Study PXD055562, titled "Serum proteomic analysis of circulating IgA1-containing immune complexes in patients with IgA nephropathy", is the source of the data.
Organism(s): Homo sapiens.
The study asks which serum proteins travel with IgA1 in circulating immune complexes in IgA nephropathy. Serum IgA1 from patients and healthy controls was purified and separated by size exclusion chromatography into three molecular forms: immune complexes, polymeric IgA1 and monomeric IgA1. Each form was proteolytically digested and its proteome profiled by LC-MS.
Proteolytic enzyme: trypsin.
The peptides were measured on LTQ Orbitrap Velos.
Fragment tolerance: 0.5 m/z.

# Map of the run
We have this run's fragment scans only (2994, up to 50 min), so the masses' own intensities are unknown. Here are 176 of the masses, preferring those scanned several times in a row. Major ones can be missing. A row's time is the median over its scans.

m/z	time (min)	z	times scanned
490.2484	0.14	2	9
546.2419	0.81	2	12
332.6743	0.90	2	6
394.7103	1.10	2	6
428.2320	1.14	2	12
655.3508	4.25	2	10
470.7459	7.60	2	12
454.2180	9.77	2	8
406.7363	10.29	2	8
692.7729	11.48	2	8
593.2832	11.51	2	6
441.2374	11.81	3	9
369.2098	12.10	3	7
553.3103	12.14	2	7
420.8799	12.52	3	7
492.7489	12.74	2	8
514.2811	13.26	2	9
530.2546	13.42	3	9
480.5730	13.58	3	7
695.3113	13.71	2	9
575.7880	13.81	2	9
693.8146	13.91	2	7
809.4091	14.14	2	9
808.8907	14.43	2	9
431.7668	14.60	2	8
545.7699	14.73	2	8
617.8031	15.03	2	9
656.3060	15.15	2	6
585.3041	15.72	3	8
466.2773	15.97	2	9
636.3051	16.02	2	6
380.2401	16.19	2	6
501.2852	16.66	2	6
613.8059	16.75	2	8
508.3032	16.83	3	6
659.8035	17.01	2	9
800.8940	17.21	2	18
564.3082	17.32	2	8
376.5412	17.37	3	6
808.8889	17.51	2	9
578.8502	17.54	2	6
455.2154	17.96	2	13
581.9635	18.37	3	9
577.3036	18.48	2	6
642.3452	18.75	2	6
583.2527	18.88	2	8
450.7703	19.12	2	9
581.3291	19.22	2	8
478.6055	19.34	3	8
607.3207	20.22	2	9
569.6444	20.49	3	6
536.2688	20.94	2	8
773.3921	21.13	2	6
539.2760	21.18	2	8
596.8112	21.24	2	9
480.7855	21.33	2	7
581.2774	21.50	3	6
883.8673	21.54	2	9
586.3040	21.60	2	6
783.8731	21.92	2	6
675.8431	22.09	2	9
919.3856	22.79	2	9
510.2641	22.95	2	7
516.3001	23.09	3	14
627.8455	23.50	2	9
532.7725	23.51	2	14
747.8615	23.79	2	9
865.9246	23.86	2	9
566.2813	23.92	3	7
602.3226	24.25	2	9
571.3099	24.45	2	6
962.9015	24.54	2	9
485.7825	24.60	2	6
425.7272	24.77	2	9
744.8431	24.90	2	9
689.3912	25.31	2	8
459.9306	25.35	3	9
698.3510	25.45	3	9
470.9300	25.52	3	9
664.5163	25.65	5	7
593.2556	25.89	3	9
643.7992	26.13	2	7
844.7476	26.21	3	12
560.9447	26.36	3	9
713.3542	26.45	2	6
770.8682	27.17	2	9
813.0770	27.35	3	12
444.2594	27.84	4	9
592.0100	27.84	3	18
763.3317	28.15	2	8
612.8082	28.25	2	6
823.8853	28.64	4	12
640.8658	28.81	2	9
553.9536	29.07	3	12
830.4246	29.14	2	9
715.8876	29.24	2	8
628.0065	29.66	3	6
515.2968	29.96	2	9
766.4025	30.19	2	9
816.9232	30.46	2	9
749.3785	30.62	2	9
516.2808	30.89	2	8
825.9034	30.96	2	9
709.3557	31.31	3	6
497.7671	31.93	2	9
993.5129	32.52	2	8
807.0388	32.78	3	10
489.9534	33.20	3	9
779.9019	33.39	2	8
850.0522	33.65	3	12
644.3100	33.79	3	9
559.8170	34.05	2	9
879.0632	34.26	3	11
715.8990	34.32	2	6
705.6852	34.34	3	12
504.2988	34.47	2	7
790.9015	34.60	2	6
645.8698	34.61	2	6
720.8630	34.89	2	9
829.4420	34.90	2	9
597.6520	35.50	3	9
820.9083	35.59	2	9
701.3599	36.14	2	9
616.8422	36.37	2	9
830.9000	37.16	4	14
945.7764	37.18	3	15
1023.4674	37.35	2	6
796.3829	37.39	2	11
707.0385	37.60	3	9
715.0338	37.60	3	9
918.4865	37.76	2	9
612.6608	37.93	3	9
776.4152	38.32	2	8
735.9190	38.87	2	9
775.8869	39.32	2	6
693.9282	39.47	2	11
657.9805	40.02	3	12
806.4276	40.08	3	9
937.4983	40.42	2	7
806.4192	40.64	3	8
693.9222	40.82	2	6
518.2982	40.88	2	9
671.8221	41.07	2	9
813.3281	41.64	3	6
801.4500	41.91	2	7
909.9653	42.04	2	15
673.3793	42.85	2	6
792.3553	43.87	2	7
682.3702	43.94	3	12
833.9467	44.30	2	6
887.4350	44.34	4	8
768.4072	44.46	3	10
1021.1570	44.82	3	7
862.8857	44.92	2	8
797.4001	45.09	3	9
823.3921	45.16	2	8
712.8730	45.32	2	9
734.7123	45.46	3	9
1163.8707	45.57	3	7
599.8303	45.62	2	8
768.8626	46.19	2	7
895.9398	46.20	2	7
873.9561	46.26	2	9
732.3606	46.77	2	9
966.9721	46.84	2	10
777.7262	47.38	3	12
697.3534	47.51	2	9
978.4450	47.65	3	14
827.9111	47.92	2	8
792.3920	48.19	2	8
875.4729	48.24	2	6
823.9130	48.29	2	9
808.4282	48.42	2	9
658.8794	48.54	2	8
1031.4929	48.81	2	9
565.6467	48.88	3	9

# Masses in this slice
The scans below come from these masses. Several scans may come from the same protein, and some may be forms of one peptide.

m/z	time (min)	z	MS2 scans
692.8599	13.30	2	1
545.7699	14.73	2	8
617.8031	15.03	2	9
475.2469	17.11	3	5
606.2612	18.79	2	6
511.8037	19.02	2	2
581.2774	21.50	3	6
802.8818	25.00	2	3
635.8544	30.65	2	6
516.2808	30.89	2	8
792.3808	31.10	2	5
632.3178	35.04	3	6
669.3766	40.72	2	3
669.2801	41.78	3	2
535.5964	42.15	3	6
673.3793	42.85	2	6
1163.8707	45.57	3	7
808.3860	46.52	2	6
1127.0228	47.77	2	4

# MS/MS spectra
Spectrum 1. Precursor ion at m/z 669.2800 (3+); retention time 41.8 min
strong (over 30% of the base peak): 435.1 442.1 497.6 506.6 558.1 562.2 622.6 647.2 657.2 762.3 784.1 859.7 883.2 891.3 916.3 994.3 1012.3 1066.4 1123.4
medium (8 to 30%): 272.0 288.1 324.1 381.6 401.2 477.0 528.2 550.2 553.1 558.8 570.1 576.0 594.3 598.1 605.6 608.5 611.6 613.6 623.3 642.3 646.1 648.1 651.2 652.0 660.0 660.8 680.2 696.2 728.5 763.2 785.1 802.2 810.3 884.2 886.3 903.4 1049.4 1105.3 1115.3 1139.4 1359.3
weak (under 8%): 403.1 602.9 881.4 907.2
Best candidate: HDEDTWVECEDPFDLR
Estimated confidence: almost certain
Competing matches: none found
From: CD5 antigen-like (CD5L, O43866)
Peaks accounted for:
y5	647.2
y6	762.3
b7	883.2
b10^2	622.6
b15^2	916.3
b6	784.1
b8^2	506.6
y8	994.3
b7^2	442.1
b9^2	558.1
b8	1012.3
y9	1123.4
b14^2	859.7
y7	891.3
y9^2	562.2
y8^2	497.6
y10^2	611.6
b13^2	802.2
y5^2	324.1
b11	1359.3
y9-18^2	553.1
a5	570.1
y6^2	381.6
b5	598.1
b12^2	728.5
y6 13C	763.2
b9	1115.3
y9-18	1105.3
b10-18^2	613.6
b11^2	680.2
y2	288.1
y5 13C	648.1
b6 13C	785.1
y4	550.2
b7 13C	884.2
y10-18^2	602.9
y3	403.1
b15-18^2	907.2

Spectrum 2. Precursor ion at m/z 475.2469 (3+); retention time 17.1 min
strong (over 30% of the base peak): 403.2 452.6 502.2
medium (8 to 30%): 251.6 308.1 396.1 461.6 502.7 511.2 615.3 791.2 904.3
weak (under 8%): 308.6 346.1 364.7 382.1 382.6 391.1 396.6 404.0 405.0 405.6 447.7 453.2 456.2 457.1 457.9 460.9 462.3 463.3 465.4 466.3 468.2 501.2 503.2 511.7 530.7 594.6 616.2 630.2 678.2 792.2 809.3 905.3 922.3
Best candidate: ECDKGYILVGQAK
Estimated confidence: highly likely
Competing matches: none found
From: C4b-binding protein alpha chain (C4BPA, P04003)
Peaks accounted for:
y5	502.2
y4	403.2
b8-18^2	452.6
b9-17^2 or b9-18^2	502.7
b9^2	511.2
b7-18	791.2
y6^2	308.1
y6	615.3
b8-18	904.3
b8^2	461.6
y5^2	251.6
b7-18^2	396.1
b6-18	678.2
b7-18 13C	792.2
b7	809.3
y7^2	364.7
b8-18 13C	905.3
y6 13C	616.2
b8	922.3

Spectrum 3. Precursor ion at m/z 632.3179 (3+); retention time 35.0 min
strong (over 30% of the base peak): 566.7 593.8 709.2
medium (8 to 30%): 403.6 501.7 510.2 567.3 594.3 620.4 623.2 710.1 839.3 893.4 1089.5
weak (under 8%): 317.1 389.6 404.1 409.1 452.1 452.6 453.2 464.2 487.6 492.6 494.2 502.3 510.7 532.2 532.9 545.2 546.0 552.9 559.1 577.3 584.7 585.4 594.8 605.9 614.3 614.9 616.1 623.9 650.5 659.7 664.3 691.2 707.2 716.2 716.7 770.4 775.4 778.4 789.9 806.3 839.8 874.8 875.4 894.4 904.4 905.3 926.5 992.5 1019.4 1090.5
Best candidate: EHCPELPPVDNSIFVAK
Estimated confidence: almost certain
Competing matches: none found
From: C4b-binding protein beta chain (C4BPB, P20851)
Peaks accounted for:
y11^2	593.8
b6	709.2
b7^2	403.6
y10	1089.5
b9^2	501.7
y8	893.4
b15^2	839.3
b6 13C	710.1
b6-18	691.2
b14^2	789.9
b12^2	659.7
b8^2	452.1
b13^2	716.2
y4	464.2
y7	778.4
y5	577.3
y10^2	545.2
y10 13C	1090.5
b11^2	616.1
y9	992.5
b7	806.3
y6	664.3
y12^2	650.5
y8 13C	894.4

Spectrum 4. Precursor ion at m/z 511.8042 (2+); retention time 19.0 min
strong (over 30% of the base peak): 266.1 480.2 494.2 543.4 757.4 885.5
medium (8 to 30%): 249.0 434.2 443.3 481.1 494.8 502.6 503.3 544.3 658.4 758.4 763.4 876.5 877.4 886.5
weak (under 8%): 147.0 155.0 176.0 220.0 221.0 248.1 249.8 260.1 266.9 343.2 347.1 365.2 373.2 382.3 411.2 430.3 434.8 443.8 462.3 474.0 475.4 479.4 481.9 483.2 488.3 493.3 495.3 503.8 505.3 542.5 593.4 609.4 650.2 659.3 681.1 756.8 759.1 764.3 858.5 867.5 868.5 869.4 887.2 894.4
Best candidate: HQVDIGLIK
Estimated confidence: almost certain
Competing matches: none found
From: Haptoglobin-related protein (HPR, P00739)
Peaks accounted for:
y7	757.4
y5	543.4
b4	480.2
y8	885.5
b2	266.1
y7 13C	758.4
b8	876.5
b2-17	249.0
b7	763.4
y8 13C	886.5
precursor-18^2	502.6
y5 13C	544.3
b4 13C	481.1
y6	658.4
y8^2	443.3
b8 13C	877.4
y8-18^2	434.2
y2	260.1
b2-18	248.1
y8-17	868.5
y4	430.3
b7 13C	764.3
b3	365.2
b5	593.4
y6 13C	659.3
b6	650.2
b3-18	347.1
y8-17 13C	869.4
y8-18	867.5

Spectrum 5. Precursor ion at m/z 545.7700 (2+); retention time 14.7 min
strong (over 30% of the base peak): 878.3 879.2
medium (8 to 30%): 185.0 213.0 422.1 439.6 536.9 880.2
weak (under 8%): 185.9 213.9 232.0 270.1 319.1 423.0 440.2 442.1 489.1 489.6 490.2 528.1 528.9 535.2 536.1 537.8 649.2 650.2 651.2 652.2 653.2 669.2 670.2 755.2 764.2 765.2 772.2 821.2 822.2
Best candidate: LVGGDNLCSGR
Estimated confidence: almost certain
Competing matches: none found
From: CD5 antigen-like (CD5L, O43866)
Peaks accounted for:
y9	878.3
y9 13C	879.2
b2	213.0
precursor-18^2	536.9
a2	185.0
y4	422.1
y9^2	439.6
y6	649.2
b7	669.2
b5	442.1
y10^2	489.1
y8	821.2
b7-17	652.2
y3	319.1
y5	535.2
y7	764.2
y4 13C	423.0
y8 13C	822.2
y6 13C	650.2
b7-17 13C	653.2
b3	270.1
b7 13C	670.2
b8	772.2
y2	232.0
y7 13C	765.2

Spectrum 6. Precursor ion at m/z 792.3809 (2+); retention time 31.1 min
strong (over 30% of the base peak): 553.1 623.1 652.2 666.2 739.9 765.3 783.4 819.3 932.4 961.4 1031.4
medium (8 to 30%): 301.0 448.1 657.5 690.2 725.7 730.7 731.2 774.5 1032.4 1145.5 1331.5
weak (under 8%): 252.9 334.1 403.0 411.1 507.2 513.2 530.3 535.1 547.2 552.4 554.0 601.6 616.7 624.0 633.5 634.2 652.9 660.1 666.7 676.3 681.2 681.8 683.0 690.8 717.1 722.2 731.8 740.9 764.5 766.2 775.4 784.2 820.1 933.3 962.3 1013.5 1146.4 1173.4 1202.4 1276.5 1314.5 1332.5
Best candidate: LGHCPDPVLVNGEFS
Estimated confidence: almost certain
Competing matches: none found
From: C4b-binding protein beta chain (C4BPB, P20851)
Peaks accounted for:
b10	1031.4
b14^2	739.9
precursor-18^2	783.4
b13^2	666.2
b8	819.3
b9	932.4
y7	765.3
y9	961.4
y5	553.1
y6	652.2
b6	623.1
b10 13C	1032.4
b11	1145.5
b13	1331.5
b14-18^2	730.7
y9 13C	962.3
b9 13C	933.3
b4	411.1
y5-18	535.1
y7 13C	766.2
b6 13C	624.0
b11 13C	1146.4
y11	1173.4
y2	252.9
y5 13C	554.0
b8 13C	820.1
y12	1276.5
b10-18	1013.5
b13 13C	1332.5
y6-18	634.2
b12	1202.4
b13-17	1314.5

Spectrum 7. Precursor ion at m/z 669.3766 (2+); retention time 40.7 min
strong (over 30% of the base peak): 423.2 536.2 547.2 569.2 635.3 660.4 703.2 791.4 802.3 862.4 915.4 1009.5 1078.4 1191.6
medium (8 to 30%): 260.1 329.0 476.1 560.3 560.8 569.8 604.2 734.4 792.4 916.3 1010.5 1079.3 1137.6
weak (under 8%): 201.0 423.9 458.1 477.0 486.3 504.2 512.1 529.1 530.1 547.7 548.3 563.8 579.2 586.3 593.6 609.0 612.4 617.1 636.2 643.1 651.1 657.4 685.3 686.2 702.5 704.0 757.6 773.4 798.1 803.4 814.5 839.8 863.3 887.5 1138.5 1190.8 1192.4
Best candidate: AEQFAGVVLYLK
Estimated confidence: almost certain
Competing matches: none found
From: Vitamin K-dependent protein S (PROS1, P07225)
Peaks accounted for:
y7	791.4
b5	547.2
b9	915.4
y10^2	569.2
y3	423.2
y9	1009.5
y5	635.3
y8	862.4
y4	536.2
b8	802.3
precursor-18^2	660.4
b10	1078.4
b11	1191.6
b7	703.2
y7 13C	792.4
y6	734.4
y10	1137.6
b4	476.1
b3	329.0
b6	604.2
y2	260.1
y9 13C	1010.5
b9 13C	916.3
b10 13C	1079.3
y5 13C	636.2
b5-18	529.1
b11 13C	1192.4
b4-18	458.1
b8 13C	803.4
b7-17	686.2
y8 13C	863.3
y10 13C	1138.5
b4 13C	477.0
y7-18	773.4
b2	201.0
b6-18	586.3
b7-18	685.3

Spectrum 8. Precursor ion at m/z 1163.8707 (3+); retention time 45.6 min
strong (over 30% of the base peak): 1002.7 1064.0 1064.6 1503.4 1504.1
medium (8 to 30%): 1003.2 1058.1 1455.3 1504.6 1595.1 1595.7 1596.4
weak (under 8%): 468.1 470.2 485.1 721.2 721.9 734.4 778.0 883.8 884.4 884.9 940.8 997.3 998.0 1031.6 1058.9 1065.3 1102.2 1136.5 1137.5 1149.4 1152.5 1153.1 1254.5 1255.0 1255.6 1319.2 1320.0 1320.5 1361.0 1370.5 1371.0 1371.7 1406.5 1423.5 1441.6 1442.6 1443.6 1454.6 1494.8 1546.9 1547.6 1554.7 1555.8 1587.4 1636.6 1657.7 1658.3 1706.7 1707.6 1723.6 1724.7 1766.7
Best candidate: WNPSPPACEPNSCINLPDIPHASWETYPRPT
Estimated confidence: almost certain
Competing matches: none found
From: C4b-binding protein alpha chain (C4BPA, P04003)
Peaks accounted for:
y29^3	1064.0
y27^2	1503.4
y27^3	1002.7
b20-18^2	1064.6
y29^2	1595.7
y29-18^3	1058.1
y22^2	1255.0
y15^2	884.4
y28^2	1546.9
y13^2	778.0
y24^2	1371.0
y12	1441.6
y12 13C	1442.6
b4-17	468.1
y26^2	1454.6
y25^2	1406.5

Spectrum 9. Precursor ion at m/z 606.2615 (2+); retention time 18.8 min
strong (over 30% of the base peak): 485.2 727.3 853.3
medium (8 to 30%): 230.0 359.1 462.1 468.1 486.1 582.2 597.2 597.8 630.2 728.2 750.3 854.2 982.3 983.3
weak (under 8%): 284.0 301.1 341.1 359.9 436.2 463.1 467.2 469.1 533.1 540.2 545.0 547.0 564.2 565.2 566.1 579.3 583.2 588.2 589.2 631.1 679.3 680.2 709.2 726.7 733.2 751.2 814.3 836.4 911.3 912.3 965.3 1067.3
Best candidate: WNPSPPACEPN
Estimated confidence: almost certain
Competing matches: none found
From: C4b-binding protein alpha chain (C4BPA, P04003)
Peaks accounted for:
y7	727.3
b4	485.2
b8	853.3
y6	630.2
y7 13C	728.2
b9	982.3
b7	750.3
precursor-18^2	597.2
b5	582.2
y3	359.1
y4	462.1
y2	230.0
b4 13C	486.1
b8 13C	854.2
b9 13C	983.3
b4-17	468.1
b4-18	467.2
b7 13C	751.2
y6 13C	631.1
b5-17	565.2
b5 13C	583.2
b2	301.1
y9	911.3
y3-18	341.1
y5	533.1
y3 13C	359.9
y4 13C	463.1
b6	679.3
b5-17 13C	566.1
b2-17	284.0
b5-18	564.2
b4-17 13C	469.1
y9 13C	912.3
b6 13C	680.2

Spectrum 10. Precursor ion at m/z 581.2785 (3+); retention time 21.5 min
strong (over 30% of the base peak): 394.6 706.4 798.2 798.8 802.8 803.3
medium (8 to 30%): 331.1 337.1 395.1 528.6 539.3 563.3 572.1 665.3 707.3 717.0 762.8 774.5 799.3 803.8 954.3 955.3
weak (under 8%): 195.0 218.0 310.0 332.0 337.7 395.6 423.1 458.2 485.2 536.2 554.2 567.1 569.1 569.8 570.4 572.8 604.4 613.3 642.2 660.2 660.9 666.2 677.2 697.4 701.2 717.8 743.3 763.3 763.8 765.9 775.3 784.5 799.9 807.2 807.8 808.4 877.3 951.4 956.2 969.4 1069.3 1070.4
Best candidate: HGDLLECADDRADLAK
Estimated confidence: almost certain
Competing matches: none found
From: Albumin (ALB, P02768)
Peaks accounted for:
b13^2	706.4
y7^2	394.6
b15^2	798.8
y15^2	803.3
b9	954.3
y3	331.1
y14^2	774.5
y10^2	539.3
y13^2	717.0
b9 13C	955.3
y6^2	337.1
b14^2	762.8
b6	665.3
b10	1069.3
y12^2	660.2
b11^2	613.3
b5	536.2
b4	423.1
b6 13C	666.2
b3	310.0
b10 13C	1070.4
b2	195.0
y2	218.0

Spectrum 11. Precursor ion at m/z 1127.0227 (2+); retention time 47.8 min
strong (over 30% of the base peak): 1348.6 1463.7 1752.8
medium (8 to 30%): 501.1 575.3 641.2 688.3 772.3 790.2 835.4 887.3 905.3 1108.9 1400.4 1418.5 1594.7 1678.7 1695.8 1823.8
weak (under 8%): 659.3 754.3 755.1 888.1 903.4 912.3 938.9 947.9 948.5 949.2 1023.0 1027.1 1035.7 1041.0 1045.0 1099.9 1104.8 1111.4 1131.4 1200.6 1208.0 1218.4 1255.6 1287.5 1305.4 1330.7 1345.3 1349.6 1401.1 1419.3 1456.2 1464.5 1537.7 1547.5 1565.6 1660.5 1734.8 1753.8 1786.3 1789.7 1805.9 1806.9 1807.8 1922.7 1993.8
Best candidate: GDWAAGTMDPESSIFIEDAIK
Estimated confidence: almost certain
Competing matches: none found
From: Apolipoprotein L1 (APOL1, O14791)
Peaks accounted for:
y12	1348.6
y13	1463.7
y16	1752.8
y14	1594.7
y7	835.4
b8-18	772.3
b9-18	887.3
b9	905.3
b16	1678.7
y17	1823.8
y6	688.3
b5	501.1
b14	1418.5
b8	790.2
y15	1695.8
b14-18	1400.4
b7-18	641.2
y5	575.3
y16-18	1734.8
y12 13C	1349.6
y17^2	912.3
b7	659.3
y17-18^2	903.4
y19^2	1041.0
b17	1807.8
y18^2	947.9
b12	1218.4
y13 13C	1464.5
b15	1565.6
b19	1993.8
b18	1922.7
b17-18	1789.7
b13	1305.4
y17-18	1805.9
y12-18	1330.7
b11	1131.4
y8	948.5
b14 13C	1419.3
y18-18^2	938.9
y16 13C	1753.8
b13-18	1287.5
a15	1537.7
b9-18 13C	888.1

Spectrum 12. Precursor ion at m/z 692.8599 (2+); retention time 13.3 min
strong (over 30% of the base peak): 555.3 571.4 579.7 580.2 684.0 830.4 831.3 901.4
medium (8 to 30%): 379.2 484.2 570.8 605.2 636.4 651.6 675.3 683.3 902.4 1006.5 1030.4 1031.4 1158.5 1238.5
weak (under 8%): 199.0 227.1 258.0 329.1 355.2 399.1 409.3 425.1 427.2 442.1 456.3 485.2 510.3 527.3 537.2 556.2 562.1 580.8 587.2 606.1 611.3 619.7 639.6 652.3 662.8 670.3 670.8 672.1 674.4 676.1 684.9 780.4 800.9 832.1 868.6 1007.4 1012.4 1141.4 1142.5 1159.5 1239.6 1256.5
Best candidate: LIQEAPKPECEK
Estimated confidence: almost certain
Competing matches: none found
From: C4b-binding protein beta chain (C4BPB, P20851)
Peaks accounted for:
y7	830.4
precursor-18^2	684.0
y10^2	579.7
y8	901.4
y7 13C	831.3
b5	555.3
y9	1030.4
y5	605.2
y10-18^2	570.8
y8 13C	902.4
b9	1006.5
b11	1238.5
b4	484.2
y9 13C	1031.4
y11^2	636.4
y3	379.2
y10	1158.5
a5	527.3
b5 13C	556.2
y5 13C	606.1
b3	355.2
b6	652.3
b5-18	537.2
y2-18	258.0
y10-17	1141.4
b11 13C	1239.6
y9-18	1012.4
y10 13C	1159.5
b7	780.4
y5-18	587.2
b9 13C	1007.4
b2	227.1
a4	456.3
b4 13C	485.2
a2	199.0
y10-17 13C	1142.5

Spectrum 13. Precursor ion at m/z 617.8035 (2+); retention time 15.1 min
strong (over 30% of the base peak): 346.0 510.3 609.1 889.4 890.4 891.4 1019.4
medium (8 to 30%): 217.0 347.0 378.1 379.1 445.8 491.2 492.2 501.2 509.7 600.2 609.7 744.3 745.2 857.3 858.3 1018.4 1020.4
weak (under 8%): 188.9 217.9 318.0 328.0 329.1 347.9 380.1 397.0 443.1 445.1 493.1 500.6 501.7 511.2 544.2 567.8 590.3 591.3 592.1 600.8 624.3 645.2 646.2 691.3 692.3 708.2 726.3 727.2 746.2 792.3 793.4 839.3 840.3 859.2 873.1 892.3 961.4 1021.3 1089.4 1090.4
Best candidate: TDEPTTVICQK
Estimated confidence: almost certain
Competing matches: none found
From: C4b-binding protein alpha chain (C4BPA, P04003)
Peaks accounted for:
precursor-18^2	609.1
y8	889.4
b3	346.0
y3	378.1
precursor-17^2	609.7
y4	491.2
b2	217.0
b8	857.3
b7	744.3
y9^2	509.7
y9	1018.4
y5	590.3
y6	691.3
b7-18	726.3
b3-18	328.0
b6	645.2
y8^2	445.1
b5	544.2
b8-18	839.3
a2	188.9
b4	443.1
y7	792.3
b6 13C	646.2
a3	318.0

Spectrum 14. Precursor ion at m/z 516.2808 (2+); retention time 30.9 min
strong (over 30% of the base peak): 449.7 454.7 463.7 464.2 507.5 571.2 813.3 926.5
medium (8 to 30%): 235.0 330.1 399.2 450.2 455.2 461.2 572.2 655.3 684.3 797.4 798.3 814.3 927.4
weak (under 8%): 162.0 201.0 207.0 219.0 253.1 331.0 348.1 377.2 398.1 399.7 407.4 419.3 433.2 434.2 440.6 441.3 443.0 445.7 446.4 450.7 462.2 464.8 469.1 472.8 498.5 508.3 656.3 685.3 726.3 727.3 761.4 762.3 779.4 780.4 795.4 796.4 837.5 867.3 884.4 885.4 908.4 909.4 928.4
Best candidate: FSLLGHASIS
Estimated confidence: almost certain
Competing matches: none found
From: C4b-binding protein alpha chain (C4BPA, P04003)
Peaks accounted for:
b9^2	463.7
precursor-18^2	507.5
b9	926.5
y6	571.2
b8	813.3
y8	797.4
b9 13C	927.4
y7	684.3
b4	461.2
b8 13C	814.3
b3-18	330.1
y8 13C	798.3
y6 13C	572.2
y8^2	399.2
b2	235.0
b6	655.3
y2	219.0
y7 13C	685.3
y4	377.2
b7	726.3
b3	348.1
a4	433.2
b4 13C	462.2
b9-18	908.4
a2	207.0
b8-18	795.4
b6 13C	656.3
y8-18	779.4
b9-18 13C	909.4
b7 13C	727.3

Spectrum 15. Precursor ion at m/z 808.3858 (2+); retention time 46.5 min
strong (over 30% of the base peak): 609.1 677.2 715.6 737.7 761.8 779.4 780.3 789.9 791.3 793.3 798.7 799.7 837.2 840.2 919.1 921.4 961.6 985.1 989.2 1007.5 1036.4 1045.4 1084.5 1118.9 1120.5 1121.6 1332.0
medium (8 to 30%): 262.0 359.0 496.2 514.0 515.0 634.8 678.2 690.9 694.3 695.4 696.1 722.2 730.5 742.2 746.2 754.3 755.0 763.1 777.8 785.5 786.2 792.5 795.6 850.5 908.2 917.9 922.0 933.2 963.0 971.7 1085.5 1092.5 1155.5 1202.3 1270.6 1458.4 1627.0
Best candidate: EDTWYAAGILSFDK
Estimated confidence: almost certain
Competing matches: none found
From: Haptoglobin-related protein (HPR, P00739)
Peaks accounted for:
y9	921.4
y7	779.4
y10	1084.5
b7	837.2
b5-18	677.2
b10	1120.5
b9	1007.5
y5	609.1
b10 13C	1121.6
b4-18	514.0
y2	262.0
b5	695.4
y4	496.2
y8	850.5
b5-18 13C	678.2
a10	1092.5
y11	1270.6
y10 13C	1085.5

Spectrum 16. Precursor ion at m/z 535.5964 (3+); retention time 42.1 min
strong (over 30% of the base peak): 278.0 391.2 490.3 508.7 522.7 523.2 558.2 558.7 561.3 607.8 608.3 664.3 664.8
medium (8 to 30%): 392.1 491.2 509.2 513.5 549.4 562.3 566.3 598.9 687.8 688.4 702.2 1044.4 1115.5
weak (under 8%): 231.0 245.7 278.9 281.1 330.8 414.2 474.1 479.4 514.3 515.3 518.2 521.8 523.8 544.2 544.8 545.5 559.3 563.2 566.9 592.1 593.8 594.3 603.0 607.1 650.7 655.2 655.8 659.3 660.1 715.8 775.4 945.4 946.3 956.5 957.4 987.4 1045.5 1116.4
Best candidate: DDGWDIKDVAVLCR
Estimated confidence: almost certain
Competing matches: none found
From: CD5 antigen-like (CD5L, O43866)
Peaks accounted for:
b10^2	558.2
y4	490.3
y5	561.3
b11^2	607.8
b9^2	522.7
y3	391.2
b12^2	664.3
y9^2	508.7
y2	278.0
y4 13C	491.2
y5 13C	562.3
y12^2	687.8
b10-18^2	549.4
b11-18^2	598.9
y3 13C	392.1
b10	1115.5
y10^2	566.3
b6	702.2
b9	1044.4
y5^2	281.1
y4^2	245.7
y5-17	544.2
b8	945.4
b10 13C	1116.4
b4	474.1
b9 13C	1045.5
b2	231.0
b13^2	715.8
b8 13C	946.3
y11^2	659.3
y7	775.4
y6^2	330.8

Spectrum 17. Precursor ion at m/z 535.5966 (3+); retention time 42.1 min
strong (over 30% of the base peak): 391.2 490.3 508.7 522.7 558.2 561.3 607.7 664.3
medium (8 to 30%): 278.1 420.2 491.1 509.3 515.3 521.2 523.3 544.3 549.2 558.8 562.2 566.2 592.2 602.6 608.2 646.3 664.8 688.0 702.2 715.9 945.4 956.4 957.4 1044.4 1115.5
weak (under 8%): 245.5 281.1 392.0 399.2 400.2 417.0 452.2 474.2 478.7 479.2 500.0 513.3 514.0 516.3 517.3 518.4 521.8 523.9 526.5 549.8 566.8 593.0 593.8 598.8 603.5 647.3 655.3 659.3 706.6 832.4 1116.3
The same precursor as scan 16 and at about the same time. The peaks in common include that scan's y3, y4, y5, y5^2, y9^2, y10^2, y11^2 and y12^2.
Best candidate: DDGWDIKDVAVLCR
Estimated confidence: almost certain
Competing matches: none found
From: CD5 antigen-like (CD5L, O43866)
Peaks accounted for:
b10^2	558.2
y4	490.3
b11^2	607.7
b9^2	522.7
y5	561.3
y3	391.2
b12^2	664.3
y9^2	508.7
y2	278.1
y12^2	688.0
y4 13C	491.1
b10	1115.5
b10-18^2	549.2
b9	1044.4
y5-17	544.3
y5 13C	562.2
y10^2	566.2
b13^2	715.9
b6	702.2
b8	945.4
y3 13C	392.0
b11-18^2	598.8
y5^2	281.1
b4	474.2
y11^2	659.3
b10 13C	1116.3
b12-18^2	655.3
y8^2	452.2

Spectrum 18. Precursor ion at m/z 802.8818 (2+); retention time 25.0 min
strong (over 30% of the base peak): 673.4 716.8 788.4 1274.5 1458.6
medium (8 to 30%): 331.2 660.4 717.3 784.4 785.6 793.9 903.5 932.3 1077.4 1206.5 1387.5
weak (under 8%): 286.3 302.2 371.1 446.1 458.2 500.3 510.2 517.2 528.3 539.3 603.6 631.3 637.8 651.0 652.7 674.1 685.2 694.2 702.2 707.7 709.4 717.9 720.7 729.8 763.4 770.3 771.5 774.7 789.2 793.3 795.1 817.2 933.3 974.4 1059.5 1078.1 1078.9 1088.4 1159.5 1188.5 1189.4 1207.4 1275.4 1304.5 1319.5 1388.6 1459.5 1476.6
Compared with scan 10, this peptide measures about 137.06 Da lighter. Shared peaks include that scan's y3, y10^2, y12^2 and y13^2. Shifted by that mass: scan 10's b6 to 528.3 (b5 here), b9 to 817.2 (b8 here), b10 to 932.3 (b9 here).
Best candidate: GDLLECADDRADLAK
Estimated confidence: almost certain
Competing matches: none found
From: Albumin (ALB, P02768)
Peaks accounted for:
y13^2	716.8
b12	1274.5
y6	673.4
y7	788.4
b14	1458.6
precursor-18^2	793.9
y10	1077.4
y11	1206.5
y3	331.2
b13	1387.5
b9	932.3
y12^2	660.4
y8	903.5
b5	528.3
b8	817.2
b12 13C	1275.4
y9	974.4
y11-18	1188.5
b10	1088.4
b7	702.2
y10^2	539.3
y10-18	1059.5
b6	631.3
b11	1159.5
y4	446.1
a4	371.1
b14 13C	1459.5
b5-18	510.2
y11 13C	1207.4
b13 13C	1388.6
y5	517.2
b9 13C	933.3

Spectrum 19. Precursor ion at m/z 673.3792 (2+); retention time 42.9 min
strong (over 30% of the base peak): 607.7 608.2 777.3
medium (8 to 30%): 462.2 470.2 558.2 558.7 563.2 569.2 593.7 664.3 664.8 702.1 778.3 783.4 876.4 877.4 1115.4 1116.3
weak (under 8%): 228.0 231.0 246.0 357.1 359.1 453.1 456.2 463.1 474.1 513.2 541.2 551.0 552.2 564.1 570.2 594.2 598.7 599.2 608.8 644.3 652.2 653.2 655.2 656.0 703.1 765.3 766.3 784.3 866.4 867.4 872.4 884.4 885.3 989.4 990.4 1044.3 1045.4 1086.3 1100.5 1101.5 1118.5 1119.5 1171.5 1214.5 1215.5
Best candidate: LNELVTLTCLAR
Estimated confidence: almost certain
Competing matches: none found
From: Immunoglobulin heavy constant alpha 1 (IGHA1, P01876) (or a close relative)
Peaks accounted for:
y11-18^2	607.7
y7	777.3
y5	563.2
precursor-18^2	664.3
b5	569.2
y8	876.4
y4	462.2
y7 13C	778.3
b4	470.2
b7	783.4
y8 13C	877.4
y9	989.4
y10	1118.5
b3	357.1
b8	884.4
b5-17	552.2
b6-18	652.2
b8-18	866.4
b7-17	766.3
b5 13C	570.2
y11-18	1214.5
b7-18	765.3
y9 13C	990.4
y5 13C	564.1
b4-17	453.1
b8 13C	885.3
y3	359.1
b11	1171.5
b2	228.0
y10 13C	1119.5
b7 13C	784.3
y2	246.0
y4 13C	463.1
a5	541.2

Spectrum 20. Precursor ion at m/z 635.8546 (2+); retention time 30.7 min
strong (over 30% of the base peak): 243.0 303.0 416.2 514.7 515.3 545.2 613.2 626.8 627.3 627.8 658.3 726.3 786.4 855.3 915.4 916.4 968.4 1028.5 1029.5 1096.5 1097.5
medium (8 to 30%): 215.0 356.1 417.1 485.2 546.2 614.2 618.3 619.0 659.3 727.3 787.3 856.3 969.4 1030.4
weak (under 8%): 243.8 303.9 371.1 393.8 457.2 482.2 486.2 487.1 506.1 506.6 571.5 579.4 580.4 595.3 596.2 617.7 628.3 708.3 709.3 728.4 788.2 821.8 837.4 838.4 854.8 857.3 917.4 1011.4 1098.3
Best candidate: LEIEQLELQR
Estimated confidence: almost certain
Competing matches: none found
From: C4b-binding protein alpha chain (C4BPA, P04003)
Peaks accounted for:
y4	545.2
y3	416.2
y8	1028.5
y8^2	514.7
y7	915.4
b6	726.3
b7	855.3
y5	658.3
b9	1096.5
y6	786.4
precursor-18^2	626.8
b2	243.0
b5	613.2
y8 13C	1029.5
y2	303.0
b8	968.4
y7 13C	916.4
b9 13C	1097.5
y4 13C	546.2
b7 13C	856.3
b4	485.2
b6 13C	727.3
y3 13C	417.1
y6 13C	787.3
b8 13C	969.4
y5 13C	659.3
b3	356.1
b5 13C	614.2
a2	215.0
b4 13C	486.2
b6-17	709.3
y9^2	579.4
b5-17	596.2
b7-18	837.4
b5-18	595.3
b6-18	708.3
a4	457.2
y6^2	393.8

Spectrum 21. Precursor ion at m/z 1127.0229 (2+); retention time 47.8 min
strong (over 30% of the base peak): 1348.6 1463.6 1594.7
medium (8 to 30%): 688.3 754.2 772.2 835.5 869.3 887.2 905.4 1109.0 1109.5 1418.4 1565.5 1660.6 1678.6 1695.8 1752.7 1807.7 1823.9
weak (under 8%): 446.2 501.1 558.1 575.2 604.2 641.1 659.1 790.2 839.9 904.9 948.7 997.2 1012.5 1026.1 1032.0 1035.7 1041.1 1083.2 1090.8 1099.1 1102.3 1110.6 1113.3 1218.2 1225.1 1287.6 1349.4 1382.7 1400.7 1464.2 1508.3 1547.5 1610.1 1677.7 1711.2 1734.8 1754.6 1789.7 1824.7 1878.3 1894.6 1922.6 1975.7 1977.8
Same precursor as scan 11 and at about the same time. Shared peaks include scan 11's y7, y12, y13, y14, y15, y16, y17 and y19^2.
Best candidate: GDWAAGTMDPESSIFIEDAIK
Estimated confidence: almost certain
Competing matches: none found
From: Apolipoprotein L1 (APOL1, O14791)
Peaks accounted for:
y12	1348.6
y13	1463.6
y14	1594.7
y16	1752.7
y7	835.5
b9-18	887.2
y15	1695.8
b16	1678.6
b8-18	772.2
b9	905.4
y6	688.3
y17	1823.9
b14	1418.4
b15	1565.5
b16-18	1660.6
b17	1807.7
y12 13C	1349.4
b7	659.1
y16-18	1734.8
b15-18	1547.5
y19-18^2	1032.0
b7-18	641.1
b8	790.2
b17-18	1789.7
y5	575.2
y15-18	1677.7
b5	501.1
y19^2	1041.1
y4	446.2
b6	558.1
b18	1922.6
b19-18	1975.7
b11-18	1113.3

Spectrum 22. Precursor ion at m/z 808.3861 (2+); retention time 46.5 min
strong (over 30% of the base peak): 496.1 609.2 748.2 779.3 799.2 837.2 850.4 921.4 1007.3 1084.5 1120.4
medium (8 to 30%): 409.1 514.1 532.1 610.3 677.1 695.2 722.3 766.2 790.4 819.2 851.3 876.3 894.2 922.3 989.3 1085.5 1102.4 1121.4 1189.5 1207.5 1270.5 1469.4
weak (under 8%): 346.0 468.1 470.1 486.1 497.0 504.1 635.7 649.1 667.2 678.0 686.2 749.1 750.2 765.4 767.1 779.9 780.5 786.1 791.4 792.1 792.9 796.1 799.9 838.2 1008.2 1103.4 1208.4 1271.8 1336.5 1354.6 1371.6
The same precursor as scan 15 and at about the same time. Recurring here: that scan's b10, y4, y5, y7, y8, y9, y10 and y11.
Best candidate: EDTWYAAGILSFDK
Estimated confidence: almost certain
Competing matches: none found
From: Haptoglobin-related protein (HPR, P00739)
Peaks accounted for:
y7	779.3
y4	496.1
y9	921.4
y10	1084.5
y8	850.4
b10	1120.4
y5	609.2
b7	837.2
precursor-18^2	799.2
b9	1007.3
b6-18	748.2
b4-18	514.1
b5	695.2
b5-18	677.1
b9-18	989.3
b7-18	819.2
y3	409.1
b6	766.2
b10-18	1102.4
y6	722.3
b11	1207.5
y11	1270.5
y10 13C	1085.5
y9 13C	922.3
b8	894.2
b10 13C	1121.4
b8-18	876.3
y8 13C	851.3
b13	1469.4
b4	532.1
b11-18	1189.5
y5 13C	610.3
y4 13C	497.0
y12^2	686.2
y12	1371.6
b5-18 13C	678.0
a4	504.1
b12-18	1336.5
b9 13C	1008.2
b11 13C	1208.4
y11^2	635.7
b7 13C	838.2
b3	346.0
b6 13C	767.1
b10-18 13C	1103.4
b6-18 13C	749.1
a5	667.2

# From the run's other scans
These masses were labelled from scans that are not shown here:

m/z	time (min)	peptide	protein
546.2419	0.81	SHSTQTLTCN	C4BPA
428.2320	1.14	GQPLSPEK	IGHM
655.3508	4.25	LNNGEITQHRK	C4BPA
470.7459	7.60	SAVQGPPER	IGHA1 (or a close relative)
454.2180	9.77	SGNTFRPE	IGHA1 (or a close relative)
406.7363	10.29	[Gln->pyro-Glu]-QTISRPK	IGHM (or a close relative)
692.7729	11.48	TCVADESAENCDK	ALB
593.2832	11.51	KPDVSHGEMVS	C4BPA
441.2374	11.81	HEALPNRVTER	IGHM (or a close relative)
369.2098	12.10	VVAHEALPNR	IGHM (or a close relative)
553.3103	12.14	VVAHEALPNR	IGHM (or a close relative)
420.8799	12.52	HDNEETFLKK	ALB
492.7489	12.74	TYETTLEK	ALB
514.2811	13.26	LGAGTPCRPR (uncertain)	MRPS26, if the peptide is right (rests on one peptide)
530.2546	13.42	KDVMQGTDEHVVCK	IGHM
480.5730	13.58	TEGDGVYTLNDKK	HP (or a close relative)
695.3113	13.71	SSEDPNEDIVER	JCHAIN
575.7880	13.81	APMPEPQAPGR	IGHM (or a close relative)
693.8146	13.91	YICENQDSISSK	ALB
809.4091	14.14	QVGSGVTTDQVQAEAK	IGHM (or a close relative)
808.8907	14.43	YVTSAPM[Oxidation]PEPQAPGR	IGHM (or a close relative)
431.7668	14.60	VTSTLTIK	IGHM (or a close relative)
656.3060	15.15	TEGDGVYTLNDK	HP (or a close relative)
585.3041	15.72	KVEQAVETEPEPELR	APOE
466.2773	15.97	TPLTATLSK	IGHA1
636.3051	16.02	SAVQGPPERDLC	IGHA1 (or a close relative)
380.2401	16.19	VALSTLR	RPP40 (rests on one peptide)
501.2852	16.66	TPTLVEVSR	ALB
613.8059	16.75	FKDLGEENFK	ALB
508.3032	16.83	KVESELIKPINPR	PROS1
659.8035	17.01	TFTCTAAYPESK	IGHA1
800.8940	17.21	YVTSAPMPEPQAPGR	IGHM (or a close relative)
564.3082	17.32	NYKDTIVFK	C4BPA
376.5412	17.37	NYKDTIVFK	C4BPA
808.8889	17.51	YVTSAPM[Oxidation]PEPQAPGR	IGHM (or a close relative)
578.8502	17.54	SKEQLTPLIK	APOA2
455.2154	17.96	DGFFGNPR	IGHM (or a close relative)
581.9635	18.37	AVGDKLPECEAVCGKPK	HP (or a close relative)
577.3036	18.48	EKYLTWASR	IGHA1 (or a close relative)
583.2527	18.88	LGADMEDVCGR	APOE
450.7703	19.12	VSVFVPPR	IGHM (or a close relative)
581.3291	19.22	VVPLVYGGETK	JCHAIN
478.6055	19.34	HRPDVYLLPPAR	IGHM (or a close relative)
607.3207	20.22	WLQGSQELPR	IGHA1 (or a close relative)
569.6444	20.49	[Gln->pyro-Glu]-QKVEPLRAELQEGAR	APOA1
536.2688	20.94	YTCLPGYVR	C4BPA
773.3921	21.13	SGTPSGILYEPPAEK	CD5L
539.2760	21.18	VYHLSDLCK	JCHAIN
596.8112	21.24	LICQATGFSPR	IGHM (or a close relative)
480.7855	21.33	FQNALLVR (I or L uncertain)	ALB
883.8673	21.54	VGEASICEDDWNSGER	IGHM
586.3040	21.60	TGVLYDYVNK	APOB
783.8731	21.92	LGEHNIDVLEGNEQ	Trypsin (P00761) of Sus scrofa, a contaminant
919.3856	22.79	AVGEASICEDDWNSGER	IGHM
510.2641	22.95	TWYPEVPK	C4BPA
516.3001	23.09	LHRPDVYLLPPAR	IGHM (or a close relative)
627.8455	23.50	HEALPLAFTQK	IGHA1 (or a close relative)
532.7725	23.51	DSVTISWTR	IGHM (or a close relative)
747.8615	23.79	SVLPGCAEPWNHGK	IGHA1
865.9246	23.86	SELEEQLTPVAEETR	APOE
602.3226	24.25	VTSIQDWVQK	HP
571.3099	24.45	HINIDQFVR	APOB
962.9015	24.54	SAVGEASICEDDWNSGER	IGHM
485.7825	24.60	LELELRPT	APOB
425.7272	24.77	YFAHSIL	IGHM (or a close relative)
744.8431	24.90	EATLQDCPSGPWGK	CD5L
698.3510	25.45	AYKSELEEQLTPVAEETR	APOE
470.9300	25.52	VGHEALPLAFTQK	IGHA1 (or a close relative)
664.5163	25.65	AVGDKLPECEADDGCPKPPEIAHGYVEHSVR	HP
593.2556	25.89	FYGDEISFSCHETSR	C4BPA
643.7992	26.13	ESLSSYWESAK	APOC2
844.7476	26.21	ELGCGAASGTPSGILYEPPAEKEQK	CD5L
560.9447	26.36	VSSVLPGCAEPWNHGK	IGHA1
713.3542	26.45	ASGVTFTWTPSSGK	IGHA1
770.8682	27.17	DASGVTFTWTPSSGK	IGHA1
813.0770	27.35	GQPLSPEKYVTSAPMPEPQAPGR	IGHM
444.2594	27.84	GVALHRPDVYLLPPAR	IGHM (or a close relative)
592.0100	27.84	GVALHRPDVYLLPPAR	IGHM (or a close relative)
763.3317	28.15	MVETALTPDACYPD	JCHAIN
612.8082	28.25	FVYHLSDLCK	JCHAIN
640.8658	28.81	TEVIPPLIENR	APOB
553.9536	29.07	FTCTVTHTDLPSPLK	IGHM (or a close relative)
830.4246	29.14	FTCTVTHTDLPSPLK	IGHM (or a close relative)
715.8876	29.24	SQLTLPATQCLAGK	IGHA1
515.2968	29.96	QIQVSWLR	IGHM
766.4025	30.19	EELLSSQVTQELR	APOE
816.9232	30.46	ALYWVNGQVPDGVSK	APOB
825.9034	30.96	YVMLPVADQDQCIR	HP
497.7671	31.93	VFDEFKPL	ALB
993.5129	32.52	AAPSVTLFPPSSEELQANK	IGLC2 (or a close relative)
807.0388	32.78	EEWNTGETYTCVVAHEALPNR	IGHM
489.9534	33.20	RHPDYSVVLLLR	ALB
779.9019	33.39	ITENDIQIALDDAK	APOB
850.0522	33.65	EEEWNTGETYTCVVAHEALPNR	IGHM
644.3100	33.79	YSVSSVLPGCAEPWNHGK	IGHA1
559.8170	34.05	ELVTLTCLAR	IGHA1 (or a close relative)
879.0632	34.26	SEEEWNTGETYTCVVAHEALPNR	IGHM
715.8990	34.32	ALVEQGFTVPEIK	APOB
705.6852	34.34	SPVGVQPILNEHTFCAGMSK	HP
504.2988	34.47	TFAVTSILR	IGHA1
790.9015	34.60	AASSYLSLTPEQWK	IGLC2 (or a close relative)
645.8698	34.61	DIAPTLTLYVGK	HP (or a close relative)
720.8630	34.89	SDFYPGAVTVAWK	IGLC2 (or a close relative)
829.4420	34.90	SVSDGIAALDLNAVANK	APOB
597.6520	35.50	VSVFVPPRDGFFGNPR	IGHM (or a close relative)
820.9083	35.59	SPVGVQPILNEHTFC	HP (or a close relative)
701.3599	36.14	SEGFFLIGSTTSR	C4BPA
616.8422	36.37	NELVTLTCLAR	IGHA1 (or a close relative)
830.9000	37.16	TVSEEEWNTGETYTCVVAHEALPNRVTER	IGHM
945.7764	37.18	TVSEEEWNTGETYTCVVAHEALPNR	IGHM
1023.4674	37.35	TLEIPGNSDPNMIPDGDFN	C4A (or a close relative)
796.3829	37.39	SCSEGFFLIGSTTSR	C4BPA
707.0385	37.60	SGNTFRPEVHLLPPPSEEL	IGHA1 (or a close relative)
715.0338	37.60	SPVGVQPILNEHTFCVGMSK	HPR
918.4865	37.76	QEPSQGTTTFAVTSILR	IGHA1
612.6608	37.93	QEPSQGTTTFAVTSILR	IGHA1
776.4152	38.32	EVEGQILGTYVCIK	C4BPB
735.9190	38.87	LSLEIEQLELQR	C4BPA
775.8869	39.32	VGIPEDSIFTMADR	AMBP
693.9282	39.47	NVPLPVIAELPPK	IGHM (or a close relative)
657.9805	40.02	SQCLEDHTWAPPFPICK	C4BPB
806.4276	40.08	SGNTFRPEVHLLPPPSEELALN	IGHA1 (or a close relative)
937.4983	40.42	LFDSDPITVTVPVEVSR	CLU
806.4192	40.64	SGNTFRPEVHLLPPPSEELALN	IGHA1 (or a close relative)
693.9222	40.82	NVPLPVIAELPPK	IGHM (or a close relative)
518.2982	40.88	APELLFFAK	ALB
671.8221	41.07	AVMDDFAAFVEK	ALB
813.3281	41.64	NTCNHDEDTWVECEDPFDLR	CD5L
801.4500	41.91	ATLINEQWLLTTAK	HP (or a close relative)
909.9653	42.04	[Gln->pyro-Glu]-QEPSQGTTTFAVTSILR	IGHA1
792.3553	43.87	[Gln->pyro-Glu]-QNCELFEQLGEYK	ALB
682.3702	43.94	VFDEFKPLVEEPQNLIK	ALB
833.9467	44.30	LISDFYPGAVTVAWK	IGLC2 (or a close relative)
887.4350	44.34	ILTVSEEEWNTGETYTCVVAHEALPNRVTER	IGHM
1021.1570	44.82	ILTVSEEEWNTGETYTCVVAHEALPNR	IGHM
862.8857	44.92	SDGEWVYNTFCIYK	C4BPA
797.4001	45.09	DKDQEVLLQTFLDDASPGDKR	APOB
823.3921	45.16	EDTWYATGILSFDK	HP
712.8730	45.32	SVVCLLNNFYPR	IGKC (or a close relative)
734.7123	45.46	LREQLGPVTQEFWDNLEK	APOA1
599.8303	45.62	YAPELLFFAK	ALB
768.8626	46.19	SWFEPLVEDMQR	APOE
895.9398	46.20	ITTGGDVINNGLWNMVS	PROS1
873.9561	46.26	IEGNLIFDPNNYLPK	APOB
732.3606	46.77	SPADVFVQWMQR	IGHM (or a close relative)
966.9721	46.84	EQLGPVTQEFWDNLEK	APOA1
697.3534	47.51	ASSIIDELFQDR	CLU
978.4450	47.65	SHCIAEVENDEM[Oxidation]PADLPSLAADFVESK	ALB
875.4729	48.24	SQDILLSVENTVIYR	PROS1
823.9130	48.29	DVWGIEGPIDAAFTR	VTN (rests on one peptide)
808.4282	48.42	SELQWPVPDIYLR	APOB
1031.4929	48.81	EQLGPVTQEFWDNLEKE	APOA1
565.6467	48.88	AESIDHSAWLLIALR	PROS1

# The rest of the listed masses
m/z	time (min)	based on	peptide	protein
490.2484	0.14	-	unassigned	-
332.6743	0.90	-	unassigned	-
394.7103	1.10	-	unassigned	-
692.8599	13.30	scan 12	LIQEAPKPECEK	C4BPB
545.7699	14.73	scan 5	LVGGDNLCSGR	CD5L
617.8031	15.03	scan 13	TDEPTTVICQK	C4BPA
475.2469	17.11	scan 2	ECDKGYILVGQAK	C4BPA
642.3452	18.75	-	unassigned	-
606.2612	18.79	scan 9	WNPSPPACEPN	C4BPA
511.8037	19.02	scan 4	HQVDIGLIK	HPR
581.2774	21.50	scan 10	HGDLLECADDRADLAK	ALB
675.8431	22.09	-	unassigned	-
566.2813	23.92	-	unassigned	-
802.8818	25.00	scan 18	GDLLECADDRADLAK	ALB
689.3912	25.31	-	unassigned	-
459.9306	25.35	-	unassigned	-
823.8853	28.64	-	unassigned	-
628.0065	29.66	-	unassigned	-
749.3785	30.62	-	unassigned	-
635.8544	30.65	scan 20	LEIEQLELQR	C4BPA
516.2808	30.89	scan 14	FSLLGHASIS	C4BPA
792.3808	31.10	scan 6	LGHCPDPVLVNGEFS	C4BPB
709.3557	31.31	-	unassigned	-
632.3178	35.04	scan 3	EHCPELPPVDNSIFVAK	C4BPB
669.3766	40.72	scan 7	AEQFAGVVLYLK	PROS1
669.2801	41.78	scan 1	HDEDTWVECEDPFDLR	CD5L
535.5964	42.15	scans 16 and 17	DDGWDIKDVAVLCR	CD5L
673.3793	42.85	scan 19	LNELVTLTCLAR	IGHA1 (or a close relative)
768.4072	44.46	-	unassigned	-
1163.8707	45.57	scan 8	WNPSPPACEPNSCINLPDIPHASWETYPRPT	C4BPA
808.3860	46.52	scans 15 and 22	EDTWYAAGILSFDK	HPR
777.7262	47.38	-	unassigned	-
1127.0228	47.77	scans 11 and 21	GDWAAGTMDPESSIFIEDAIK	APOL1
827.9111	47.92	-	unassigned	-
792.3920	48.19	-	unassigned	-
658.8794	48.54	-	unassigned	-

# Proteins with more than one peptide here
- Scans 1, 5, 16 and 17: 3 peptides of CD5 antigen-like (CD5L, O43866). These scans cover residues 50-63 and 230-256 of its 347 residues.
- Scans 2, 8, 9, 13, 14 and 20: 6 peptides of C4b-binding protein alpha chain (C4BPA, P04003). These scans cover residues 207-216, 287-317, 340-350, 453-465 and 576-585 of its 597 residues.
- Scans 3, 6 and 12: 3 peptides of C4b-binding protein beta chain (C4BPB, P20851). These scans cover residues 21-37, 78-92 and 193-204 of its 252 residues.
- Scans 4, 15 and 22: 2 peptides of Haptoglobin-related protein (HPR, P00739). These scans cover residues 185-193 and 308-321 of its 348 residues.
- Scans 10 and 18: 2 peptides of Albumin (ALB, P02768). These scans cover residues 271-286 of its 609 residues.